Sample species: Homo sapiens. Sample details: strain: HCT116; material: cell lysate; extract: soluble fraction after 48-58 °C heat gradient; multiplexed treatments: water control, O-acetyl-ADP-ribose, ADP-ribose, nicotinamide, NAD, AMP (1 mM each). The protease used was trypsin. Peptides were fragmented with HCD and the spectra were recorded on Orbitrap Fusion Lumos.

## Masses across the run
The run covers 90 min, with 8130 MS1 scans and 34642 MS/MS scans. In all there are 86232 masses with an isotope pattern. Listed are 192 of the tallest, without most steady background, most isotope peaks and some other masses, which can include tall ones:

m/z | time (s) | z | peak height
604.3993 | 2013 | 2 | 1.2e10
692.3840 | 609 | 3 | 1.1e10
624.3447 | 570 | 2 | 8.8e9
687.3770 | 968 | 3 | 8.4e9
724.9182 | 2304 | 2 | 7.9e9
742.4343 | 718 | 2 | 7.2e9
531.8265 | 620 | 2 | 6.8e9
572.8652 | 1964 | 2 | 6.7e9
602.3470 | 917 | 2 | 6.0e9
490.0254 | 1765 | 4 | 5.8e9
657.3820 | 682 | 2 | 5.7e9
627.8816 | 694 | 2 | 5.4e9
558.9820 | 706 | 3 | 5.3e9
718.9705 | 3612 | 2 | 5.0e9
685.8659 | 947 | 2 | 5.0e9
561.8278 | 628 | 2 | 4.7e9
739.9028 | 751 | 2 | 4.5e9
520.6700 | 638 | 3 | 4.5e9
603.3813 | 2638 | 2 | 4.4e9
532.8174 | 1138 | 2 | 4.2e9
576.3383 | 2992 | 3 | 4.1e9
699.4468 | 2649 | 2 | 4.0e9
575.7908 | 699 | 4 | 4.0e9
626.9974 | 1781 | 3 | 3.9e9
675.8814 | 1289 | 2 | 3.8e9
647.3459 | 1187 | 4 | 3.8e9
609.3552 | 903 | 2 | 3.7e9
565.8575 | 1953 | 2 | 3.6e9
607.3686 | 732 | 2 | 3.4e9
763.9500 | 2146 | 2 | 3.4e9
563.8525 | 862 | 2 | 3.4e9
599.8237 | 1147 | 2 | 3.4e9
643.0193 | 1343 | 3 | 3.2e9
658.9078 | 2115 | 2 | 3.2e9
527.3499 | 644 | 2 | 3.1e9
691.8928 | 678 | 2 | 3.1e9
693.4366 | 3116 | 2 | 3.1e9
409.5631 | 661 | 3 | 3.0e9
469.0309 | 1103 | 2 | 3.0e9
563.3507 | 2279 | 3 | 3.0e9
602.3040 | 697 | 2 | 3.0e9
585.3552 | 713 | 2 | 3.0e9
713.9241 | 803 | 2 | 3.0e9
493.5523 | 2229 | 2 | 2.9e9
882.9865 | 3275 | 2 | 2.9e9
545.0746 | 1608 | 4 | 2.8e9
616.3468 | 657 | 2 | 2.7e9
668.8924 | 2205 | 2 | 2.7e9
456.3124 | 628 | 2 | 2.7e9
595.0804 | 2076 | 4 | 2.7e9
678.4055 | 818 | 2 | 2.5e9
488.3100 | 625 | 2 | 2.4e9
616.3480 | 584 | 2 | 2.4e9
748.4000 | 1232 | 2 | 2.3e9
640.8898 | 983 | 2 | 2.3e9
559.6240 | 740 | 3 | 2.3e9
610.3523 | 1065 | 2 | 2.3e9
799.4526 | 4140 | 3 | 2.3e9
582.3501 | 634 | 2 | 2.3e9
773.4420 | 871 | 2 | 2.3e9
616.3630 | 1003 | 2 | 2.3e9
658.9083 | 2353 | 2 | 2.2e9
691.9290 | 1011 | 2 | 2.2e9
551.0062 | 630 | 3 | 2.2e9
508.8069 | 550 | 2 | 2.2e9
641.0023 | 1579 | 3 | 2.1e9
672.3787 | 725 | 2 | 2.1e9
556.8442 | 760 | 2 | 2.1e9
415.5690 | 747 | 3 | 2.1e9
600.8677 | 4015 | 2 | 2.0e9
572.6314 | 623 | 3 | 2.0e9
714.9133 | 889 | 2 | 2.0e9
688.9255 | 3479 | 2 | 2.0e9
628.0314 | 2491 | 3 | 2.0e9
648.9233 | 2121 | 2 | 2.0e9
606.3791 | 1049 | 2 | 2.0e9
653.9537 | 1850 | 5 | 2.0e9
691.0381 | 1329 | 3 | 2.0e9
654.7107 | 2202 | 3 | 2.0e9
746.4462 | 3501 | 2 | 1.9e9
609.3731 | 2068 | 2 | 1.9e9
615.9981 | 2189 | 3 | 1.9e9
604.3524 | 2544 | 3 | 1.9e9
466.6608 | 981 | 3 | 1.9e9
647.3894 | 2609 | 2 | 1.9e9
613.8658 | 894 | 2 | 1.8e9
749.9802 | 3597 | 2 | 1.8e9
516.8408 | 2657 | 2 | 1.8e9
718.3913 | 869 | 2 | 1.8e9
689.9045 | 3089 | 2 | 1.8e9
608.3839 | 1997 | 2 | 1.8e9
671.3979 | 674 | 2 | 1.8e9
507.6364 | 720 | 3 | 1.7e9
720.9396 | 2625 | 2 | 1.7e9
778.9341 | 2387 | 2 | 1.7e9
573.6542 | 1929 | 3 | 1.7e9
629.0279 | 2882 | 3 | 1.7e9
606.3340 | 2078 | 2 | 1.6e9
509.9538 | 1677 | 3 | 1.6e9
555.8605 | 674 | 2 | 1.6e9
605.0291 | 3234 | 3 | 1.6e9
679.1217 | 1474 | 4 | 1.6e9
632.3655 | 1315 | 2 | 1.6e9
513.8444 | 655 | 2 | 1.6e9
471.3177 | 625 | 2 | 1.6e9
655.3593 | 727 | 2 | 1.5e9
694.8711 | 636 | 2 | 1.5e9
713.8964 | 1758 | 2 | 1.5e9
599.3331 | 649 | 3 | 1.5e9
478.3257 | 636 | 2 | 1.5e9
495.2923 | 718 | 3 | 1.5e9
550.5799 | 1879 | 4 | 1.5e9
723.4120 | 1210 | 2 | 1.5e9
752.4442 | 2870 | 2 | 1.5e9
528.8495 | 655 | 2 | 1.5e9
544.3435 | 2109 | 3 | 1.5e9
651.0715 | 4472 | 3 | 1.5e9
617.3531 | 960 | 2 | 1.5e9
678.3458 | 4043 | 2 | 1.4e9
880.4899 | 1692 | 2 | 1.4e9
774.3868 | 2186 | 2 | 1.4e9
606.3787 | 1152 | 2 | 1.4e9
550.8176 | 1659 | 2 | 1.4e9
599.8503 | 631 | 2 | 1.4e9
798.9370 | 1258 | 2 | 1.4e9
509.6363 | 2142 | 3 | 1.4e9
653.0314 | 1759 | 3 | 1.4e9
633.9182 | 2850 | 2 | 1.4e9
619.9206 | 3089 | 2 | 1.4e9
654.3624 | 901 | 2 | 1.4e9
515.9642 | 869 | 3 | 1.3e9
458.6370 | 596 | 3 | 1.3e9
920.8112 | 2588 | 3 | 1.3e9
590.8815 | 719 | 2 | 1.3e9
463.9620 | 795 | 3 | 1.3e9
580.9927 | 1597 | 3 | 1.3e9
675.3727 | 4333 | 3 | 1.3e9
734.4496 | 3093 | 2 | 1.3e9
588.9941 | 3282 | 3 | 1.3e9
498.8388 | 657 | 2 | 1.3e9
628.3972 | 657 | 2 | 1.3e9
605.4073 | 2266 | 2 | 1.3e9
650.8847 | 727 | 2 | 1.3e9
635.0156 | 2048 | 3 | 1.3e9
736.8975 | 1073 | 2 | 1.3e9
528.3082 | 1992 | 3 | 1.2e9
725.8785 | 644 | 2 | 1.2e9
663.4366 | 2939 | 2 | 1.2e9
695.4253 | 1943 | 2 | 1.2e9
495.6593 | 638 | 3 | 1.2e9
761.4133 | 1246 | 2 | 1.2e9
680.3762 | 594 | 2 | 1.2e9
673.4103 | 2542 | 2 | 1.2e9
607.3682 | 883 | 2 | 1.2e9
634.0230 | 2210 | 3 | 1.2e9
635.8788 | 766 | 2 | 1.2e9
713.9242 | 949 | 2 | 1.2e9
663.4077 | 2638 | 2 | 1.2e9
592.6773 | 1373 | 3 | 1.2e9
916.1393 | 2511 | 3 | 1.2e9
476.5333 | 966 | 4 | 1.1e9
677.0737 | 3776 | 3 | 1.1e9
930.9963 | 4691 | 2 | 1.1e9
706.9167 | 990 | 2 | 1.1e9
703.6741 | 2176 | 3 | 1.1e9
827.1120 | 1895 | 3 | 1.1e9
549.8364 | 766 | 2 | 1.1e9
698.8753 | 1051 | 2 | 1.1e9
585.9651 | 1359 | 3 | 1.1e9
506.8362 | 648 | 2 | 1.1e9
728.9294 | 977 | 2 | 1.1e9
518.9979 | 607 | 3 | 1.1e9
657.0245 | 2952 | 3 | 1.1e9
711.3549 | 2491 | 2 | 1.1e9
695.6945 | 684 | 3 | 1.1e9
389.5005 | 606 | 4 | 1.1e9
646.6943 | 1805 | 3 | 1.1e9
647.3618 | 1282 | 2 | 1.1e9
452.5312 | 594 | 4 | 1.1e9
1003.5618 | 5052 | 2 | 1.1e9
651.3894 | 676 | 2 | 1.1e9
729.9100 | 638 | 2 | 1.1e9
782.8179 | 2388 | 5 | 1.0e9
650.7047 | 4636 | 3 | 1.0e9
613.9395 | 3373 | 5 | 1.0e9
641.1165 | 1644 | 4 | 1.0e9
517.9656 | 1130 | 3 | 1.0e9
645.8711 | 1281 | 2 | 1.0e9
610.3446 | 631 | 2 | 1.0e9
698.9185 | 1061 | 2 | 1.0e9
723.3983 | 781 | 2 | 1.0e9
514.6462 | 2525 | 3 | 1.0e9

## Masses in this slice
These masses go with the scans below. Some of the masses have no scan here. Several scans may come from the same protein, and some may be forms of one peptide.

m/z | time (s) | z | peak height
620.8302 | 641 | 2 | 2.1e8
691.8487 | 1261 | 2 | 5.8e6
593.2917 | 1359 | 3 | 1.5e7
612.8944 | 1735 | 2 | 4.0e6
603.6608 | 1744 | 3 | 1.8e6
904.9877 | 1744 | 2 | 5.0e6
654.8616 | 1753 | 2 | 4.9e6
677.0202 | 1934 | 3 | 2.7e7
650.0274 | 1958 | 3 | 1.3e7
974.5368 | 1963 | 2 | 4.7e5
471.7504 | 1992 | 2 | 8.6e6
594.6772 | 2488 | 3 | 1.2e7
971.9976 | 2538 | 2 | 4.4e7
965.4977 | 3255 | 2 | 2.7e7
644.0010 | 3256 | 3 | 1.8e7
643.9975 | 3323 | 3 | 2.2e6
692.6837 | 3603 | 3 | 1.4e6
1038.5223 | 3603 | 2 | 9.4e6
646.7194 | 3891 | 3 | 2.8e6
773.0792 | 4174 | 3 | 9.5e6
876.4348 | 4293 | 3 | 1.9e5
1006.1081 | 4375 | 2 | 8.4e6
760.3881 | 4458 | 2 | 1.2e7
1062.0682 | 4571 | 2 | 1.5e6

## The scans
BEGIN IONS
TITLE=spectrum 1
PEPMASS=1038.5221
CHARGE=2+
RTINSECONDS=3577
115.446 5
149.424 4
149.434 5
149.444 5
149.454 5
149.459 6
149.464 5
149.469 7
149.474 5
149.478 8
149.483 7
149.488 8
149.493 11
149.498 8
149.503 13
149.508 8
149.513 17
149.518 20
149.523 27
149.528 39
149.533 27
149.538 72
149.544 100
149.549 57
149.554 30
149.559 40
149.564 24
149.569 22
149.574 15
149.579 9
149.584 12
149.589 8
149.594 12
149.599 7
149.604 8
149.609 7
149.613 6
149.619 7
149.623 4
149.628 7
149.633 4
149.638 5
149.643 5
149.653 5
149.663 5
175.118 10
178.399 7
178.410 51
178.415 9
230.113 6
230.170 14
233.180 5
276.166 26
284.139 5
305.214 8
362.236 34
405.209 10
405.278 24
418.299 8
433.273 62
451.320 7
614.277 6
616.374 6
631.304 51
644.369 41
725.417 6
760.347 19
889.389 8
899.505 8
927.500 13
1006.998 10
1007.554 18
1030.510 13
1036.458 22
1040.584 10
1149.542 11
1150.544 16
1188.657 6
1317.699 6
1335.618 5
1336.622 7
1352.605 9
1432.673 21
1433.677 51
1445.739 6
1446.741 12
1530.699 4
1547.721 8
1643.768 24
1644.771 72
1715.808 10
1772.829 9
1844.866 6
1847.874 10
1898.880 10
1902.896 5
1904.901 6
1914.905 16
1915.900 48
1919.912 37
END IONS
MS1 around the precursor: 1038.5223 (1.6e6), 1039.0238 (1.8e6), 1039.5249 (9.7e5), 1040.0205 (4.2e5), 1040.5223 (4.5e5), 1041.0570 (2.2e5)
Interpretation: (+304.21)-GAPNPWLFEEPEETR
ID confidence: confident, 99%
Not ruled out: none
Identified fragments: y1 = 175.118, y2 = 276.166, intact tag = 305.214, b1 = 362.236, y3 = 405.209, a2 = 405.278, b2 = 433.273, y5-NH3 = 614.277, a4 = 616.374, y5 = 631.304, b4 = 644.369, y6 = 760.347, y7 = 889.389, a6 = 899.505, b6 = 927.500, y8 = 1036.458, b7 = 1040.584, y9 = 1149.542, y9 isotope = 1150.544, y10 = 1335.618, y10 isotope = 1336.622, y11 = 1432.673, b10 = 1445.739, y13 = 1643.768

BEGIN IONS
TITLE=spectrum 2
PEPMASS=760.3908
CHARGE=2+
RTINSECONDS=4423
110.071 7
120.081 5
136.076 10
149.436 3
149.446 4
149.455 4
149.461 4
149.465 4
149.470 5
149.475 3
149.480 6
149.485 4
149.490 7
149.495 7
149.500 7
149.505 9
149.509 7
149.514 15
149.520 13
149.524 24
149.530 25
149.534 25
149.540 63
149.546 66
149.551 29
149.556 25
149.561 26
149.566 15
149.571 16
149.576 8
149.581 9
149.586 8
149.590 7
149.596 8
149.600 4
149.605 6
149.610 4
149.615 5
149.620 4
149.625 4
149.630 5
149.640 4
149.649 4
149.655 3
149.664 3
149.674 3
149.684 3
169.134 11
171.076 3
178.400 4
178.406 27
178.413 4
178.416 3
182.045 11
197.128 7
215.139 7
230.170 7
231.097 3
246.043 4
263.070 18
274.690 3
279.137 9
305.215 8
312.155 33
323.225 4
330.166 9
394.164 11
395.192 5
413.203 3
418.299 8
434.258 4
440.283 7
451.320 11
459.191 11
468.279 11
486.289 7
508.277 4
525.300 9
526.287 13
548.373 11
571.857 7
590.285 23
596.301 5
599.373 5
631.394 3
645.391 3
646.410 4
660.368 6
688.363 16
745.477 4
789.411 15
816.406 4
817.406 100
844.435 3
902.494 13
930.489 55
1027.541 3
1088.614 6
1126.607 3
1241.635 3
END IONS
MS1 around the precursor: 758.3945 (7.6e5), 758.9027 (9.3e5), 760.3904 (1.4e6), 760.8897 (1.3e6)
Interpretation: (+304.21)-YGYEIPVDM(+15.99)L
ID confidence: confident, 99%
Not ruled out: none
Identified fragments: imm. Y = 136.076, y2-CH4SO = 215.139, y2 = 279.137, intact tag = 305.215, int(PVD) = 312.155, y3-CH4SO = 330.166, y3 = 394.164, a1 = 440.283, int(PVDM(+15.99)) = 459.191, b1 = 468.279, b2 = 525.300, y5-CH4SO = 526.287, y5 = 590.285, a3 = 660.368, b3 = 688.363, a4 = 789.411, b4 = 817.406, a5 = 902.494, b5 = 930.489, b6 = 1027.541, b7 = 1126.607, b8 = 1241.635

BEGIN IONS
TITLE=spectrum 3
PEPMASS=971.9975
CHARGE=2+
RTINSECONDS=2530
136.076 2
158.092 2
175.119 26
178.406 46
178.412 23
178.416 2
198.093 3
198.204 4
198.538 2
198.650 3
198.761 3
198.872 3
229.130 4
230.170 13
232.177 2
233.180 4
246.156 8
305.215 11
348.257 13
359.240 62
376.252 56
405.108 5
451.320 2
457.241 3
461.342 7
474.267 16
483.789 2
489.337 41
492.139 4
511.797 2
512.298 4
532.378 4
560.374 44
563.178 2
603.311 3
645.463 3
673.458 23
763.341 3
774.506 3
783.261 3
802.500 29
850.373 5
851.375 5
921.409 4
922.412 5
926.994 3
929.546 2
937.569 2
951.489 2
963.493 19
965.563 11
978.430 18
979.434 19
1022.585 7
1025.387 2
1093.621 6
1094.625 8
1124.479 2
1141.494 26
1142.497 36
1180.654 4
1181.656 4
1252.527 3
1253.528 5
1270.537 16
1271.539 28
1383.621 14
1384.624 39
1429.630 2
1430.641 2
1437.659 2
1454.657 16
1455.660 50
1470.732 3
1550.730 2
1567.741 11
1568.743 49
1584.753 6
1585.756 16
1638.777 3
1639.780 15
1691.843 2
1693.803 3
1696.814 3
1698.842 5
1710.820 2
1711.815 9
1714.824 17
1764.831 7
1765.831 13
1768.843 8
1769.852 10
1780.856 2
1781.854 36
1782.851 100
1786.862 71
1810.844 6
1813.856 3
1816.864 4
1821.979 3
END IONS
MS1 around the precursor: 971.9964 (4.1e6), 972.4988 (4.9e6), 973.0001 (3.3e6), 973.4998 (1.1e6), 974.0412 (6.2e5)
Interpretation: (+304.21)-ALALEYGASC(+57.02)EDIAR
ID confidence: confident, 99%
Not ruled out: none
Identified fragments: imm. Y = 136.076, y1-NH3 = 158.092, y1 = 175.119, y2-NH3 = 229.130, y2 = 246.156, intact tag = 305.215, a1 = 348.257, y3 = 359.240, b1 = 376.252, int(C(+57.02)ED) = 405.108, y4-NH3 = 457.241, a2 = 461.342, y4 = 474.267, b2 = 489.337, int(SC(+57.02)ED) = 492.139, a3 = 532.378, b3 = 560.374, y5 = 603.311, a4 = 645.463, b4 = 673.458, y6 = 763.341, a5 = 774.506, b5 = 802.500, y7 = 850.373, y7 isotope = 851.375, y8 = 921.409, a6 = 937.569, b6 = 965.563, y9 = 978.430, y9 isotope = 979.434, b7 = 1022.585, b8 = 1093.621, b8 isotope = 1094.625, y10 = 1141.494, y10 isotope = 1142.497, b9 = 1180.654, b9 isotope = 1181.656, y11-H2O = 1252.527, y11-H2O isotope = 1253.528, y11 = 1270.537, y12 = 1383.621, y13 = 1454.657, y14-NH3 = 1550.730, y14 = 1567.741, b12 = 1584.753

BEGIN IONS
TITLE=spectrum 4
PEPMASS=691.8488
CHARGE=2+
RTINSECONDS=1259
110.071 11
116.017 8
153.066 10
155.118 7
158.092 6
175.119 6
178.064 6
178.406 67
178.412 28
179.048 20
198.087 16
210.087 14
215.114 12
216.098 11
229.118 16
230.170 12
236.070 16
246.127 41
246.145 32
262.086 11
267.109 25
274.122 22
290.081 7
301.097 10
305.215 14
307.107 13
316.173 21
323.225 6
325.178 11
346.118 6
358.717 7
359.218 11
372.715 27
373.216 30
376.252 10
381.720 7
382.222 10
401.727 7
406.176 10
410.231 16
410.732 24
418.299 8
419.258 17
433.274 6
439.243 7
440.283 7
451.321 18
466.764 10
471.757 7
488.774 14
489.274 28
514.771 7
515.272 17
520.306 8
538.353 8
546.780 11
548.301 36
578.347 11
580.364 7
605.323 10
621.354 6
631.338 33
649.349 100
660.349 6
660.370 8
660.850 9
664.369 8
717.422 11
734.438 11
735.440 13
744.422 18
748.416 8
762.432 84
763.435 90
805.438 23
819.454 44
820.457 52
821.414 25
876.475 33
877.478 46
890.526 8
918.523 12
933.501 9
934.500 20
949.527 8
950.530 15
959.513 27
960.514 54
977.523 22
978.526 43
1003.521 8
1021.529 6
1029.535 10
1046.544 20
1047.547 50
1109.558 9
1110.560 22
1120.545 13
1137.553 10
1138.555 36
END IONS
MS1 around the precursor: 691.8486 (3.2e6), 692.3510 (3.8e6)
Interpretation: (+304.21)-NETLGGTC(+57.02)LN
ID confidence: confident, 99%
Not ruled out: none
Identified fragments: int(GGT-H2O) = 198.087, int(GGT) = 216.098, y2-NH3 = 229.118, y2 = 246.145, intact tag = 305.215, y3 = 406.176, b1 = 419.258, a2 = 520.306, b2 = 548.301, a3 = 621.354, b3-H2O = 631.338, b3 = 649.349, a4 = 734.438, b4-H2O = 744.422, b4 = 762.432, b5 = 819.454, b6 = 876.475, a7 = 949.527, b7-H2O = 959.513, b7 = 977.523, a8 = 1109.558, b8 = 1137.553

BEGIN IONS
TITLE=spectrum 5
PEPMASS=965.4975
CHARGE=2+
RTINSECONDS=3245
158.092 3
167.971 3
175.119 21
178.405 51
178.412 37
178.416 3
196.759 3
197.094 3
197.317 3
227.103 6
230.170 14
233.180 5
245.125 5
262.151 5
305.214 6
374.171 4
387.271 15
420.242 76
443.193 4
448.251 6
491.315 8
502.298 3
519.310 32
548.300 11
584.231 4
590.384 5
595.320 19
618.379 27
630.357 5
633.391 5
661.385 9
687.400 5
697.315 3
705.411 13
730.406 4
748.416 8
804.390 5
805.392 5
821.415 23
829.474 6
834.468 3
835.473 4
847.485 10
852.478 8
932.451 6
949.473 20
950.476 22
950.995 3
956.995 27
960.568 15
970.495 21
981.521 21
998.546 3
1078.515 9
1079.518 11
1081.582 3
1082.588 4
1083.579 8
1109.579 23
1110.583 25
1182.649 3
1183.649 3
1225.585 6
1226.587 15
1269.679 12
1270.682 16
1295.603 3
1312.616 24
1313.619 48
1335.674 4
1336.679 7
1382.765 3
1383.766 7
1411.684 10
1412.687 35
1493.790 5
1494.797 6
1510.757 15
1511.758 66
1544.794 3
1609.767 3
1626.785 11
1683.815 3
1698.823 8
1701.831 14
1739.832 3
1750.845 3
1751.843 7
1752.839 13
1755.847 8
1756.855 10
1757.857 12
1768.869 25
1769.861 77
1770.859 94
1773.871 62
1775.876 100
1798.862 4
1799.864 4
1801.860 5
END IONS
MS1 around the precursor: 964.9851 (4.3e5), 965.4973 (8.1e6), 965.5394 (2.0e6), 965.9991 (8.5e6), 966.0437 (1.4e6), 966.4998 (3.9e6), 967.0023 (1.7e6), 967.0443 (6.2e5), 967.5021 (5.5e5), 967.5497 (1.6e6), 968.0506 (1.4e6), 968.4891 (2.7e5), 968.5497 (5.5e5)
Interpretation: (+304.21)-DVVSFEQPEFSVSR
ID confidence: confident, 99%
Not ruled out: none
Identified fragments: y1-NH3 = 158.092, y1 = 175.119, y2-NH3 = 245.125, y2 = 262.151, intact tag = 305.214, int(PEF) = 374.171, b1 = 420.242, y4 = 448.251, a2 = 491.315, b2 = 519.310, a3 = 590.384, y5 = 595.320, b3 = 618.379, b4-H2O = 687.400, b4 = 705.411, y7-NH3 = 804.390, y7-NH3 isotope = 805.392, y7 = 821.415, b5-H2O = 834.468, b5 = 852.478, y8-NH3 = 932.451, y8 = 949.473, y8 isotope = 950.476, b6 = 981.521, y9 = 1078.515, y9 isotope = 1079.518, a7 = 1081.582, b7 = 1109.579, b7 isotope = 1110.583, y10 = 1225.585, y11 = 1312.616, b9 = 1335.674, y12 = 1411.684, y13 = 1510.757
Looks chimeric with: (+304.21)-DQISVLPNEQDLVR/2 at m/z 965.53, with y3 = 387.271, y4 = 502.298, b2 = 548.300, y5 = 630.357, b3 = 661.385, b4 = 748.416, b5 = 847.485, b6 = 960.568, y8 = 970.495, y9 = 1083.579, y10 = 1182.649, y11 = 1269.679, y12 = 1382.765

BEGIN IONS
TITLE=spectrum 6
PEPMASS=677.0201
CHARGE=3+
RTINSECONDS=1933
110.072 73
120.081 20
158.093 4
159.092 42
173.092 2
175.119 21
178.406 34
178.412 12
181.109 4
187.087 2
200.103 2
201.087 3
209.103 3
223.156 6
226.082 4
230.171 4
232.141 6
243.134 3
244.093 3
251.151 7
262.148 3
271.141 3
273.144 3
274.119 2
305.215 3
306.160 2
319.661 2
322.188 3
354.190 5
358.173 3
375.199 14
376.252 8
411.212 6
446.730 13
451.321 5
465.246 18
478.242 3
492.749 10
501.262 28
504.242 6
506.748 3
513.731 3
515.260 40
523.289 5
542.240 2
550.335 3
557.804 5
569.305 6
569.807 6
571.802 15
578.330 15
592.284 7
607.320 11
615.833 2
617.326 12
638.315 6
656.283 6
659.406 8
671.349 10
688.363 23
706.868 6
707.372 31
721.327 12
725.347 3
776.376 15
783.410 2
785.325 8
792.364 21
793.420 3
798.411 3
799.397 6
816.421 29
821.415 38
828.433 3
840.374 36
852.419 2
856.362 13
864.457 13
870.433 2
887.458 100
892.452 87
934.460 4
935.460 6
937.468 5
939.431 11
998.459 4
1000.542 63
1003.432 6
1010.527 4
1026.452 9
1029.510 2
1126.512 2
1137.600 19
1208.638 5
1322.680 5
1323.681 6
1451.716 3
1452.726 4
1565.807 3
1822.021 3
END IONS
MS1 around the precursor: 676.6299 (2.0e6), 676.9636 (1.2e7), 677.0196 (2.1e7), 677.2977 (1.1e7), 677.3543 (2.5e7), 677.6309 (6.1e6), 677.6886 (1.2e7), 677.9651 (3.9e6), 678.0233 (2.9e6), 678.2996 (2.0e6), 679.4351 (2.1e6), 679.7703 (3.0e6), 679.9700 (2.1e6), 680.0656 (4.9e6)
Interpretation: (+304.21)-C(+57.02)LENAHLAQALEAER
ID confidence: confident, 99%
Not ruled out: none
Identified fragments: imm. H = 110.072, y1-NH3 = 158.093, int(EA-CO) = 173.092, y1 = 175.119, int(AH-CO) = 181.109, int(AQ) = 200.103, int(EA) = 201.087, int(AH) = 209.103, int(HL-CO) = 223.156, int(EN-H2O) = 226.082, int(LE) = 243.134, int(EN) = 244.093, int(HL) = 251.151, int(AQA) = 271.141, intact tag = 305.215, int(AHL) = 322.188, y3-NH3 = 358.173, y3 = 375.199, b1 = 465.246, y4 = 504.242, b6-NH3++ = 506.748, b6++ = 515.260, a2 = 550.335, y10++ = 569.305, y10++ isotope = 569.807, b7++ = 571.802, b2 = 578.330, b8++ = 607.320, y5 = 617.326, b9++ = 671.349, y6 = 688.363, b10++ = 706.868, b3 = 707.372, a4 = 793.420, y7-H2O = 798.411, y7-NH3 = 799.397, y7 = 816.421, b4 = 821.415, a5 = 864.457, y8-NH3 = 870.433, y8 = 887.458, b5 = 892.452, y9 = 1000.542, b6 = 1029.510, y10 = 1137.600, y11 = 1208.638, y12 = 1322.680, b9-H2O = 1323.681, y13 = 1451.716, y13 isotope = 1452.726

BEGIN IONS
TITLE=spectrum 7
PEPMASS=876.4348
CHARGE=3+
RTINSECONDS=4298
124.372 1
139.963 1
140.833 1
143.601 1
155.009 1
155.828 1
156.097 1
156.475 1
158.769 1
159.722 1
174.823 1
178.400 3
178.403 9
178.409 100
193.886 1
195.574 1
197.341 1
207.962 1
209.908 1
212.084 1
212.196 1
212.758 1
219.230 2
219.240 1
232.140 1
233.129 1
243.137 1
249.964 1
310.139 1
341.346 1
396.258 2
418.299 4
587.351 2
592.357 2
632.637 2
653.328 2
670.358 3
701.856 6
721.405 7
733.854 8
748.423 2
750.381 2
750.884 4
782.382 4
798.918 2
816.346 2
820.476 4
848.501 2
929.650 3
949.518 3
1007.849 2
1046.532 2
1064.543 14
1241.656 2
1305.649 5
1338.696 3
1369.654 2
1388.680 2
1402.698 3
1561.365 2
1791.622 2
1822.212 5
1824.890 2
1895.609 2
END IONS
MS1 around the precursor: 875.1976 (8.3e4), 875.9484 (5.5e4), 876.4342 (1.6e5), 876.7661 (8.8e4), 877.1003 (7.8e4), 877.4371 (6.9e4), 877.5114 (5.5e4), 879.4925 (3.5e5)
Interpretation: (+304.21)-LSSEVEDPPPYLM(+15.99)M(+15.99)DELLGR
ID confidence: confident, 99%
Not ruled out: none
Identified fragments: y2 = 232.140, int(DPP) = 310.139, b1 = 418.299, y5 = 587.351, b3 = 592.357, y12-CH4SO++ = 701.856, b4 = 721.405, y12++ = 733.854, y13-CH4SO++ = 750.381, y13-CH4SO++ isotope = 750.884, y13++ = 782.382, b5 = 820.476, b6 = 949.518, b7-H2O = 1046.532, b7 = 1064.543, y11-CH4SO = 1305.649, y11 = 1369.654, y12-CH4SO = 1402.698

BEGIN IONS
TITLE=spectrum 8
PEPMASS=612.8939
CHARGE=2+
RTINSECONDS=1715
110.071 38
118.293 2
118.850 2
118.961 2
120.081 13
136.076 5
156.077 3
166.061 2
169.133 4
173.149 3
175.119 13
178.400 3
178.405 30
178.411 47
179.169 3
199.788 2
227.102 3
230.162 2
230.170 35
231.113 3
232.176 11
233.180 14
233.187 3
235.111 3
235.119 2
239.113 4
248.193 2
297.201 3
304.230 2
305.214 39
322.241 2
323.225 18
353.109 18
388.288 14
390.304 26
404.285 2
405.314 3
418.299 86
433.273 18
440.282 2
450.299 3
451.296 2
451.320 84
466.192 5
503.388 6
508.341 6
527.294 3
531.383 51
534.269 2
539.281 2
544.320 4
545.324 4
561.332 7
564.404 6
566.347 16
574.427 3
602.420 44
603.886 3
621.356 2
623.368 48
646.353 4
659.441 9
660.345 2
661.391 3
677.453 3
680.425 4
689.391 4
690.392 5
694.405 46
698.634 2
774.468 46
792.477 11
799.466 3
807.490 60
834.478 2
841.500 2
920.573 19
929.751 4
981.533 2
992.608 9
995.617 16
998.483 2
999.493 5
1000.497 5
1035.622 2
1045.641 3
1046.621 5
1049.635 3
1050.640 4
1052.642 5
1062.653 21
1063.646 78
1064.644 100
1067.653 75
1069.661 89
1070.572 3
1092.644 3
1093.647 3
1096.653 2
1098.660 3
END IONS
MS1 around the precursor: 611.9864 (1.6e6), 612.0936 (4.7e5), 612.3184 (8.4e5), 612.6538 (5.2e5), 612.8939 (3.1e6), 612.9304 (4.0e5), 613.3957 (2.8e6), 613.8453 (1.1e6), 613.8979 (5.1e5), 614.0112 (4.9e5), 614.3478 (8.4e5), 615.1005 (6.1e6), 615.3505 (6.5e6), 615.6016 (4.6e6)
Interpretation: no reliable match

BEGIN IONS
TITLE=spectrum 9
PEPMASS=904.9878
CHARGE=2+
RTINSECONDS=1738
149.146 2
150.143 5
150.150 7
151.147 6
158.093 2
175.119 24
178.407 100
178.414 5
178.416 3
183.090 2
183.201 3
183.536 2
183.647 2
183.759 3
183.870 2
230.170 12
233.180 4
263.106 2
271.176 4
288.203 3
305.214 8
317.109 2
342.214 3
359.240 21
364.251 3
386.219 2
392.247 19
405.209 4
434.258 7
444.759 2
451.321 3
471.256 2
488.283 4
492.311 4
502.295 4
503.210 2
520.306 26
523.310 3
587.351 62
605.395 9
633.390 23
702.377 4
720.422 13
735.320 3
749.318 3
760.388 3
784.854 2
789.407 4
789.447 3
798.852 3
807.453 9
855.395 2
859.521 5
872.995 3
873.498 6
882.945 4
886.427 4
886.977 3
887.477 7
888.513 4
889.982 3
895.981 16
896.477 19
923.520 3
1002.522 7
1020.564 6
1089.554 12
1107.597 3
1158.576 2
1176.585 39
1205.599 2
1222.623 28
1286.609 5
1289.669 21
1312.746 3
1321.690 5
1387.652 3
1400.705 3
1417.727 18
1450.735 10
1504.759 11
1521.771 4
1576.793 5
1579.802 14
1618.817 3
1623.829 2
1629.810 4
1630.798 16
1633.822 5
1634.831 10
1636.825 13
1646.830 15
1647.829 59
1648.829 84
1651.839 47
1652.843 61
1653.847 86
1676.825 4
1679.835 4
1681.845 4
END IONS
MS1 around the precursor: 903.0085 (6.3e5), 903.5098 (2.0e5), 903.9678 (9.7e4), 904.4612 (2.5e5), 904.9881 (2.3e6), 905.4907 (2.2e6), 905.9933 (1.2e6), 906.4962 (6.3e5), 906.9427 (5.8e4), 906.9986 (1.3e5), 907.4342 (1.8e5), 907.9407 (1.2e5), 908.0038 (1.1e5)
Interpretation: (+304.21)-SQISSVNSDVEALR
ID confidence: confident, 99%
Not ruled out: none
Identified fragments: y1-NH3 = 158.093, y1 = 175.119, y2-NH3 = 271.176, y2 = 288.203, intact tag = 305.214, int(NSD) = 317.109, y3-NH3 = 342.214, y3 = 359.240, a1 = 364.251, b1 = 392.247, y4-NH3 = 471.256, y4 = 488.283, a2 = 492.311, b2-H2O = 502.295, b2 = 520.306, y5 = 587.351, a3 = 605.395, b3 = 633.390, y6 = 702.377, b4 = 720.422, y7 = 789.407, b5-H2O = 789.447, b5 = 807.453, y8-NH3 = 886.427, b6-H2O = 888.513, parent-H2O++ = 895.981, parent-NH3++ = 896.477, y9 = 1002.522, b7 = 1020.564, y10 = 1089.554, b8 = 1107.597, y11-H2O = 1158.576, y11 = 1176.585, b9-NH3 = 1205.599, b9 = 1222.623, y12 = 1289.669, b10 = 1321.690, y13-NH3 = 1400.705, y13 = 1417.727, b11 = 1450.735, b12 = 1521.771

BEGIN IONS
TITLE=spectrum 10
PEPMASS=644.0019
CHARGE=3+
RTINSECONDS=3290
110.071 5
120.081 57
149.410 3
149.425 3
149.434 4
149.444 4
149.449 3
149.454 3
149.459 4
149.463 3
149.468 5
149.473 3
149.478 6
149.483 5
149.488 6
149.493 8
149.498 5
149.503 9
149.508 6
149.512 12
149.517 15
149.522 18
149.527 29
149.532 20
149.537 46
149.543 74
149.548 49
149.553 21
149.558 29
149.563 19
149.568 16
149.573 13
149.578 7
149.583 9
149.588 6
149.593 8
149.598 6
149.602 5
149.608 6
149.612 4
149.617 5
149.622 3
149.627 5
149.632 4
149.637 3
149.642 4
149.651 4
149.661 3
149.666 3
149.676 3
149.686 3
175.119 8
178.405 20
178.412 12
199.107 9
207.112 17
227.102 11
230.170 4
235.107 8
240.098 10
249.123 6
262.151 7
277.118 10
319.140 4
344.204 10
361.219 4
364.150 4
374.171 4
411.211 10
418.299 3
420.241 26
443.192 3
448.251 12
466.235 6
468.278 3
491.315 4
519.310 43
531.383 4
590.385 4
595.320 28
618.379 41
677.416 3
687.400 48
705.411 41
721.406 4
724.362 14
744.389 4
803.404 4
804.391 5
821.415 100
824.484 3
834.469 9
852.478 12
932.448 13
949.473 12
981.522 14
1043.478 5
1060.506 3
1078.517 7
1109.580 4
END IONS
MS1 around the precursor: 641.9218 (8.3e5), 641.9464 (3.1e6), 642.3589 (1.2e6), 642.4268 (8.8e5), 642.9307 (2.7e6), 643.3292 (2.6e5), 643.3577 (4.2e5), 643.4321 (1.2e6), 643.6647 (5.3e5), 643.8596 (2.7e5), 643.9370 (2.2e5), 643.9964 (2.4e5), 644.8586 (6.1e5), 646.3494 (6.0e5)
Same neutral mass as scan 5, in a different charge state. Shared peaks include that scan's b7, y1, y2, y4, y5, y7, y8 and y9.
Interpretation: (+304.21)-DVVSFEQPEFSVSR
ID confidence: confident, 99%
Not ruled out: none
Identified fragments: imm. F = 120.081, y1 = 175.119, int(PE-CO) = 199.107, int(SF-CO) = 207.112, int(PE) = 227.102, int(SF) = 235.107, int(FE-CO) = 249.123, y2 = 262.151, int(FE) = 277.118, y3 = 361.219, int(SFE) = 364.150, int(PEF) = 374.171, y7++ = 411.211, b1 = 420.241, y4 = 448.251, y8-H2O++ = 466.235, a2 = 491.315, b2 = 519.310, a3 = 590.385, y5 = 595.320, b3 = 618.379, a4 = 677.416, b4-H2O = 687.400, b4 = 705.411, y6 = 724.362, y7-H2O = 803.404, y7-NH3 = 804.391, y7 = 821.415, a5 = 824.484, b5-H2O = 834.469, b5 = 852.478, y8-NH3 = 932.448, y8 = 949.473, b6 = 981.522, y9-H2O = 1060.506, y9 = 1078.517, b7 = 1109.580

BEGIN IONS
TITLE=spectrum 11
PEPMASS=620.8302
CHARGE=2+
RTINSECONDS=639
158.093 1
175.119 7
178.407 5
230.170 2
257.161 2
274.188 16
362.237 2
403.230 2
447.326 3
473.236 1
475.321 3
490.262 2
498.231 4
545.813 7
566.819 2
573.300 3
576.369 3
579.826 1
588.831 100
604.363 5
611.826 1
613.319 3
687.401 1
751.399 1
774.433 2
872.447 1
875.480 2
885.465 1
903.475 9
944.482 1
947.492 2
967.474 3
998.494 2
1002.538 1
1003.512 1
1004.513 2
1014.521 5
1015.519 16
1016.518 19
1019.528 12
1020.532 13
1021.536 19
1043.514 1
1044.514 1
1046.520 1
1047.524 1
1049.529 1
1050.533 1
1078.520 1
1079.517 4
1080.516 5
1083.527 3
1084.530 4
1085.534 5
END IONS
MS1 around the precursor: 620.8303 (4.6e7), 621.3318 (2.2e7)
Interpretation: (+304.21)-GIEM(+15.99)SEVR
ID confidence: confident, 99%
Not ruled out: none
Identified fragments: y1-NH3 = 158.093, y1 = 175.119, y2-NH3 = 257.161, y2 = 274.188, b1 = 362.237, y3 = 403.230, a2 = 447.326, y4-NH3 = 473.236, b2 = 475.321, y4 = 490.262, y5-CH4SO = 573.300, a3 = 576.369, parent-CH4SO++ = 588.831, b3 = 604.363, parent-H2O++ = 611.826, b4-CH4SO = 687.401, b4 = 751.399, b5-CH4SO = 774.433, b6-CH4SO = 903.475, b6 = 967.474, b7-CH4SO = 1002.538

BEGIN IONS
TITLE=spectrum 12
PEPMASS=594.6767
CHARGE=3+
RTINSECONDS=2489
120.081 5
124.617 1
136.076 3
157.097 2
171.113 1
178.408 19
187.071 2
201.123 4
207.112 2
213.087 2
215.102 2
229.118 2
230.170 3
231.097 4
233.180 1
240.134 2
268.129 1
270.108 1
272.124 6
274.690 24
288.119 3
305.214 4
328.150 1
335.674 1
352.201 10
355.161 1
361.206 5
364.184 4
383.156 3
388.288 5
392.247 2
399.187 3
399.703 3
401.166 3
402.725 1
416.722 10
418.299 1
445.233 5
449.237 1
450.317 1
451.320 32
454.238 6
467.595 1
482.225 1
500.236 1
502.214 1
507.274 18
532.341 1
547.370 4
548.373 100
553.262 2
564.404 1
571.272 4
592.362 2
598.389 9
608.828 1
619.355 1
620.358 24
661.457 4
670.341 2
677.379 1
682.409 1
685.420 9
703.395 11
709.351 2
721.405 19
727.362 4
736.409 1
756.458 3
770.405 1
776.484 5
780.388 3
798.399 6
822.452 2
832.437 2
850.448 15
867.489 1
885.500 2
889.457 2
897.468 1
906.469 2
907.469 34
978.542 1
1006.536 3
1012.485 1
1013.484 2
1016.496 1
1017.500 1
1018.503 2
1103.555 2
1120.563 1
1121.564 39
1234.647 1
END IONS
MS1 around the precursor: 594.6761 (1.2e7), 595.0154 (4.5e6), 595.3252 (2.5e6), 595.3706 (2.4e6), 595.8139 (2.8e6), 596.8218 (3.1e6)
Interpretation: (+304.21)-SDITEGVDIPK(+304.21)
ID confidence: confident, 99%
Not ruled out: none
Identified fragments: int(GV) = 157.097, int(EG) = 187.071, int(DI-CO) = 201.123, int(TE-H2O) = 213.087, int(VD) = 215.102, int(DI) = 229.118, int(TE) = 231.097, int(TEG-H2O) = 270.108, int(GVD) = 272.124, y2++ = 274.690, int(TEG) = 288.119, intact tag = 305.214, b1 = 392.247, int(EGVD) = 401.166, y1 = 451.320, b2 = 507.274, y2 = 548.373, a3 = 592.362, b3 = 620.358, y3 = 661.457, b4-H2O = 703.395, b4 = 721.405, y4 = 776.484, a5 = 822.452, b5-H2O = 832.437, b5 = 850.448, b6-H2O = 889.457, b6 = 907.469, a7 = 978.542, b7 = 1006.536, b8-H2O = 1103.555, b8 = 1121.564, b9 = 1234.647

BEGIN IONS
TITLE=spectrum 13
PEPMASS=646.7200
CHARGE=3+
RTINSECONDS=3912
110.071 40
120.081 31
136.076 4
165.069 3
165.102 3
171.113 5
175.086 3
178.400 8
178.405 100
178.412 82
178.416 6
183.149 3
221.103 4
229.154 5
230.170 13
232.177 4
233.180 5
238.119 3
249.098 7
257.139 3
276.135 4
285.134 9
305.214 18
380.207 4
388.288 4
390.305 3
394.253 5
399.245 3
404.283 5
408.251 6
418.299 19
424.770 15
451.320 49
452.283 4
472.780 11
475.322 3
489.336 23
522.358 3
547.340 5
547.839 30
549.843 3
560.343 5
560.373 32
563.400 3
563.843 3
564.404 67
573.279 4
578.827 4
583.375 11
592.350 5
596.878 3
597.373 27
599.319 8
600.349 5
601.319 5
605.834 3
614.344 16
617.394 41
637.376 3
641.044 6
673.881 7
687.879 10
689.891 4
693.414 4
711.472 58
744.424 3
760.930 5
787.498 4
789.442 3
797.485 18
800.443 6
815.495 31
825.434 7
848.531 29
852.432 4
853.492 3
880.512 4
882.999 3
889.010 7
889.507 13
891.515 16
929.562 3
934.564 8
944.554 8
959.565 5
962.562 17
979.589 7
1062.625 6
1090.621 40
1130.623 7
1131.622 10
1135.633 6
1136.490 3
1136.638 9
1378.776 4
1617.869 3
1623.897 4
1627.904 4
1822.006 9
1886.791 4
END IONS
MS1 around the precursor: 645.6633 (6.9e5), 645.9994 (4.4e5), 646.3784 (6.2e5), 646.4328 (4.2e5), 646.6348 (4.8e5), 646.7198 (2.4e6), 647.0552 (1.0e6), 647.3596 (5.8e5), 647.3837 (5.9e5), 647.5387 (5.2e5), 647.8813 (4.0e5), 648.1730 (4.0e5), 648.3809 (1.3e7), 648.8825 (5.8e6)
Interpretation: (+304.21)-LAAGPTFQHFLK(+304.21)
ID confidence: confident, 99%
Not ruled out: none
Identified fragments: imm. H = 110.071, imm. F = 120.081, int(HF-CO) = 257.139, int(FQ) = 276.135, int(HF) = 285.134, intact tag = 305.214, a1 = 390.305, b1 = 418.299, y4++ = 424.770, y1 = 451.320, b2 = 489.336, b3 = 560.373, y2 = 564.404, b9-NH3++ = 605.834, b9++ = 614.344, b4 = 617.394, parent-NH3+++ = 641.044, b10++ = 687.879, y9++ = 689.891, y3 = 711.472, b11++ = 744.424, y11++ = 760.930, a6 = 787.498, b6-H2O = 797.485, b6 = 815.495, y4 = 848.531, a7 = 934.564, b7-H2O = 944.554, y5-NH3 = 959.565, b7 = 962.562, a8 = 1062.625, b8 = 1090.621, y9 = 1378.776

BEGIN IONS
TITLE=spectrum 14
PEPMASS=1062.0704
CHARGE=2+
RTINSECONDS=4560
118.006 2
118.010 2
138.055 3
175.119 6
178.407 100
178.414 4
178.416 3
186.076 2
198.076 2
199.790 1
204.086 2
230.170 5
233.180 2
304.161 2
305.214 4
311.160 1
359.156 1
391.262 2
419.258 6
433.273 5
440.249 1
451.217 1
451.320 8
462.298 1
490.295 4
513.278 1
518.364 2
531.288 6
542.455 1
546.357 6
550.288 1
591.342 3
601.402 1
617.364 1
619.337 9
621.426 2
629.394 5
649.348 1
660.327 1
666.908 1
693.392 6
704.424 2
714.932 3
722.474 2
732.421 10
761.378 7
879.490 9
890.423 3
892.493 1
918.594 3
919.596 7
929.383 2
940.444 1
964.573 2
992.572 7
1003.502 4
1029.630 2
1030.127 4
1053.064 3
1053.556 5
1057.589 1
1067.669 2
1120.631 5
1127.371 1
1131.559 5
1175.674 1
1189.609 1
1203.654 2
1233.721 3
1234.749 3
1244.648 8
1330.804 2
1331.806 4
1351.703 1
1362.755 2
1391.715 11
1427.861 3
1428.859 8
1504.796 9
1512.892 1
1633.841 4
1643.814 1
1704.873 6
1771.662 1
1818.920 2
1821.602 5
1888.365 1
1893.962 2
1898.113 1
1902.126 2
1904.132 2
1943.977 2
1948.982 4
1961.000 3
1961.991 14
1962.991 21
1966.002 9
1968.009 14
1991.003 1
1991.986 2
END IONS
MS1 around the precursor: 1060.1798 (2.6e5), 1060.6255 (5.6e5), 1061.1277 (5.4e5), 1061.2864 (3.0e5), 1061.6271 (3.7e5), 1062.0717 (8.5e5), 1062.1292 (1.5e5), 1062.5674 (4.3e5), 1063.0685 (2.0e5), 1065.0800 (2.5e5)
Interpretation: (+304.21)-NAELFLQLETEQVER
ID confidence: confident, 99%
Not ruled out: none
Identified fragments: y1 = 175.119, y2 = 304.161, intact tag = 305.214, int(TEQ) = 359.156, a1 = 391.262, b1 = 419.258, a2 = 462.298, b2 = 490.295, y4-H2O = 513.278, y4 = 531.288, a3 = 591.342, b3 = 619.337, y5 = 660.327, a4 = 704.424, b4 = 732.421, y6 = 761.378, b5 = 879.490, y7 = 890.423, a6 = 964.573, b6 = 992.572, y8 = 1003.502, parent-H2O++ = 1053.064, parent-NH3++ = 1053.556, b7 = 1120.631, y9 = 1131.559, b8 = 1233.721, y10 = 1244.648, b9 = 1362.755, y11 = 1391.715, y12 = 1504.796, y13 = 1633.841, y14 = 1704.873

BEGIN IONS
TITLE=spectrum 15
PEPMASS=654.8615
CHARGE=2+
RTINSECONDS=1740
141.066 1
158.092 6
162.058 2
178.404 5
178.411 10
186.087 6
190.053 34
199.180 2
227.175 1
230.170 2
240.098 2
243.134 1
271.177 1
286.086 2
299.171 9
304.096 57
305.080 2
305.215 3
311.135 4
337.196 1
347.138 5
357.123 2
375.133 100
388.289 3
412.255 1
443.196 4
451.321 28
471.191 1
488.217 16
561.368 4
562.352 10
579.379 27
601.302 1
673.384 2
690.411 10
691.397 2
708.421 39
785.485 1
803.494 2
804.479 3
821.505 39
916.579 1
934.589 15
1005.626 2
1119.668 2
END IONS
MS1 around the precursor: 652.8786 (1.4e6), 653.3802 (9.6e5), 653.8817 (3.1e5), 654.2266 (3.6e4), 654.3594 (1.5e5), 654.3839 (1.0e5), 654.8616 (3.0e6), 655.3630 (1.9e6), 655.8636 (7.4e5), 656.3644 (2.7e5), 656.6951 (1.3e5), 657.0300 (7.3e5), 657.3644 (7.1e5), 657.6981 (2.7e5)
Interpretation: (+42.01)-M(+15.99)NALLEQK(+304.21)
ID confidence: confident, 99%
Not ruled out: none
Identified fragments: int(NA-CO) = 158.092, a1 = 162.058, int(NA) = 186.087, b1 = 190.053, int(LL-CO) = 199.180, int(LL) = 227.175, b2-CH4SO = 240.098, int(LE) = 243.134, b2-H2O = 286.086, int(NAL) = 299.171, b2 = 304.096, intact tag = 305.215, b3-CH4SO = 311.135, a3 = 347.138, b3-H2O = 357.123, b3 = 375.133, int(NALL) = 412.255, y1 = 451.321, b4-NH3 = 471.191, b4 = 488.217, y2-H2O = 561.368, y2-NH3 = 562.352, y2 = 579.379, b5 = 601.302, y3-H2O = 690.411, y3-NH3 = 691.397, y3 = 708.421, y4-H2O = 803.494, y4-NH3 = 804.479, y4 = 821.505, y5-H2O = 916.579, y5 = 934.589, y6 = 1005.626, y7 = 1119.668

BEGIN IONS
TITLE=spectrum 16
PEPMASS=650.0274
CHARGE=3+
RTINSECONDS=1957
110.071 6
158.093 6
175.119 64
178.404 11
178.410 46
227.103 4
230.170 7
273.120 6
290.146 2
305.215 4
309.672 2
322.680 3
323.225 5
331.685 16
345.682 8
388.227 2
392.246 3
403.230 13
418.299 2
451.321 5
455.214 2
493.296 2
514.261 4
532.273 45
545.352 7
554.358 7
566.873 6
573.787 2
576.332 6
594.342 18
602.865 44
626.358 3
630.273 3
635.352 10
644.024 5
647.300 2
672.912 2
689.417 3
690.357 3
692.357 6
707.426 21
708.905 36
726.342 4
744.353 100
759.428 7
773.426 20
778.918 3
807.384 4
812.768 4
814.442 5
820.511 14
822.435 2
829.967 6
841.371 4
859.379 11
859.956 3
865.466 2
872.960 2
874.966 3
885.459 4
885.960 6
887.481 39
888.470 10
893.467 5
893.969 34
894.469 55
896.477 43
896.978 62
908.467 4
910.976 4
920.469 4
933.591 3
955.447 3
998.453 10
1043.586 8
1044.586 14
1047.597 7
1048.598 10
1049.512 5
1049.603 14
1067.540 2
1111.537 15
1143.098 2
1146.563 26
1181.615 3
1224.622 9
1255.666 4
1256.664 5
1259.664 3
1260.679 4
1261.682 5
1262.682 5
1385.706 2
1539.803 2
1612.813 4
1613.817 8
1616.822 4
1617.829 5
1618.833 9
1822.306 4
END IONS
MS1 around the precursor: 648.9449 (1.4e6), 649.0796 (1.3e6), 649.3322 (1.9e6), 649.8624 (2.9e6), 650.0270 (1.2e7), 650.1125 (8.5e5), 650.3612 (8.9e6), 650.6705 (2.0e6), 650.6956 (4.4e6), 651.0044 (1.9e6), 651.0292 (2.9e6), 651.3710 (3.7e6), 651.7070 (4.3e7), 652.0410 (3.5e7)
Interpretation: (+304.21)-STTIIIRDPDELDR
ID confidence: confident, 99%
Not ruled out: none
Identified fragments: y1-NH3 = 158.093, y1 = 175.119, y2-NH3 = 273.120, y2 = 290.146, intact tag = 305.215, b1 = 392.246, y3 = 403.230, int(PDEL) = 455.214, b2 = 493.296, y4-H2O = 514.261, y4 = 532.273, b7++ = 545.352, b3-H2O = 576.332, b3 = 594.342, b8++ = 602.865, y5-NH3 = 630.273, parent-H2O+++ = 644.024, y5 = 647.300, b4-H2O = 689.417, b4 = 707.426, b10++ = 708.905, y6-H2O = 726.342, y6 = 744.353, b11++ = 773.426, y13++ = 778.918, b5 = 820.511, b12++ = 829.967, y7-H2O = 841.371, y7 = 859.379, b13++ = 887.481, b6 = 933.591, y8-NH3 = 998.453, y9-NH3 = 1111.537, y10-NH3 = 1224.622, y13-NH3 = 1539.803

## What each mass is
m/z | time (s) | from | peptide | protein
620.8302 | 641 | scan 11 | (+304.21)-GIEM(+15.99)SEVR | DLD
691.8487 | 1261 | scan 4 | (+304.21)-NETLGGTC(+57.02)LN | DLD
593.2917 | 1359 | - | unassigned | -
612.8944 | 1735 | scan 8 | unassigned | -
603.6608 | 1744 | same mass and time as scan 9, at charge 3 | (+304.21)-SQISSVNSDVEALR | MPRIP
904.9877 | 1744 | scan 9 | (+304.21)-SQISSVNSDVEALR | MPRIP
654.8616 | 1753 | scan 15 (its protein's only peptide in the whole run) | (+42.01)-M(+15.99)NALLEQK(+304.21) | ANKRD40 (rests on one peptide)
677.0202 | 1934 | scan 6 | (+304.21)-C(+57.02)LENAHLAQALEAER | MPRIP
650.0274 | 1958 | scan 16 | (+304.21)-STTIIIRDPDELDR | ITGB4
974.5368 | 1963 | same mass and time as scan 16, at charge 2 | (+304.21)-STTIIIRDPDELDR | ITGB4
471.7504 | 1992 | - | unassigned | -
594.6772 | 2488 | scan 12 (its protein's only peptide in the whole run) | (+304.21)-SDITEGVDIPK(+304.21) | INTS12 (rests on one peptide)
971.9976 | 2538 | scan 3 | (+304.21)-ALALEYGASC(+57.02)EDIAR | DLD
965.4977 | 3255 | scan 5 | (+304.21)-DVVSFEQPEFSVSR | ITGB4
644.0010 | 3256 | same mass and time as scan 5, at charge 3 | (+304.21)-DVVSFEQPEFSVSR | ITGB4
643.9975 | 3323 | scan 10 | (+304.21)-DVVSFEQPEFSVSR | ITGB4
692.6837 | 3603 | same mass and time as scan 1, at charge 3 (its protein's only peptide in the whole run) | (+304.21)-GAPNPWLFEEPEETR | STX8 (rests on one peptide)
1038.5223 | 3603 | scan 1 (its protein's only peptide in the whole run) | (+304.21)-GAPNPWLFEEPEETR | STX8 (rests on one peptide)
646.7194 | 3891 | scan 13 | (+304.21)-LAAGPTFQHFLK(+304.21) | CDK5RAP1
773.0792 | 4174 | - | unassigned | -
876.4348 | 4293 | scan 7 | (+304.21)-LSSEVEDPPPYLM(+15.99)M(+15.99)DELLGR | CDK5RAP1
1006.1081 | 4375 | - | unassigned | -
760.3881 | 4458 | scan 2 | (+304.21)-YGYEIPVDM(+15.99)L | PSMA6
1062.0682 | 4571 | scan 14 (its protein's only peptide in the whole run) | (+304.21)-NAELFLQLETEQVER | SUDS3 (rests on one peptide)

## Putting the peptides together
- Scans 3, 4 and 11: 3 peptides of Dihydrolipoyl dehydrogenase, mitochondrial (DLD, P09622). These scans cover residues 73-82, 110-117 and 468-482 of its 509 residues.
- Scans 5, 10 and 16: 2 peptides of Integrin beta-4 (ITGB4, P16144). These scans cover residues 990-1003 and 1097-1110 of its 1822 residues.
- Scans 6 and 9: 2 peptides of Myosin phosphatase Rho-interacting protein (MPRIP, Q6WCQ1). These scans cover residues 793-806 and 831-845 of its 1025 residues.
- Scans 7 and 13: 2 peptides of Mitochondrial tRNA methylthiotransferase CDK5RAP1 (CDK5RAP1, Q96SZ6). These scans cover residues 59-70 and 79-98 of its 601 residues.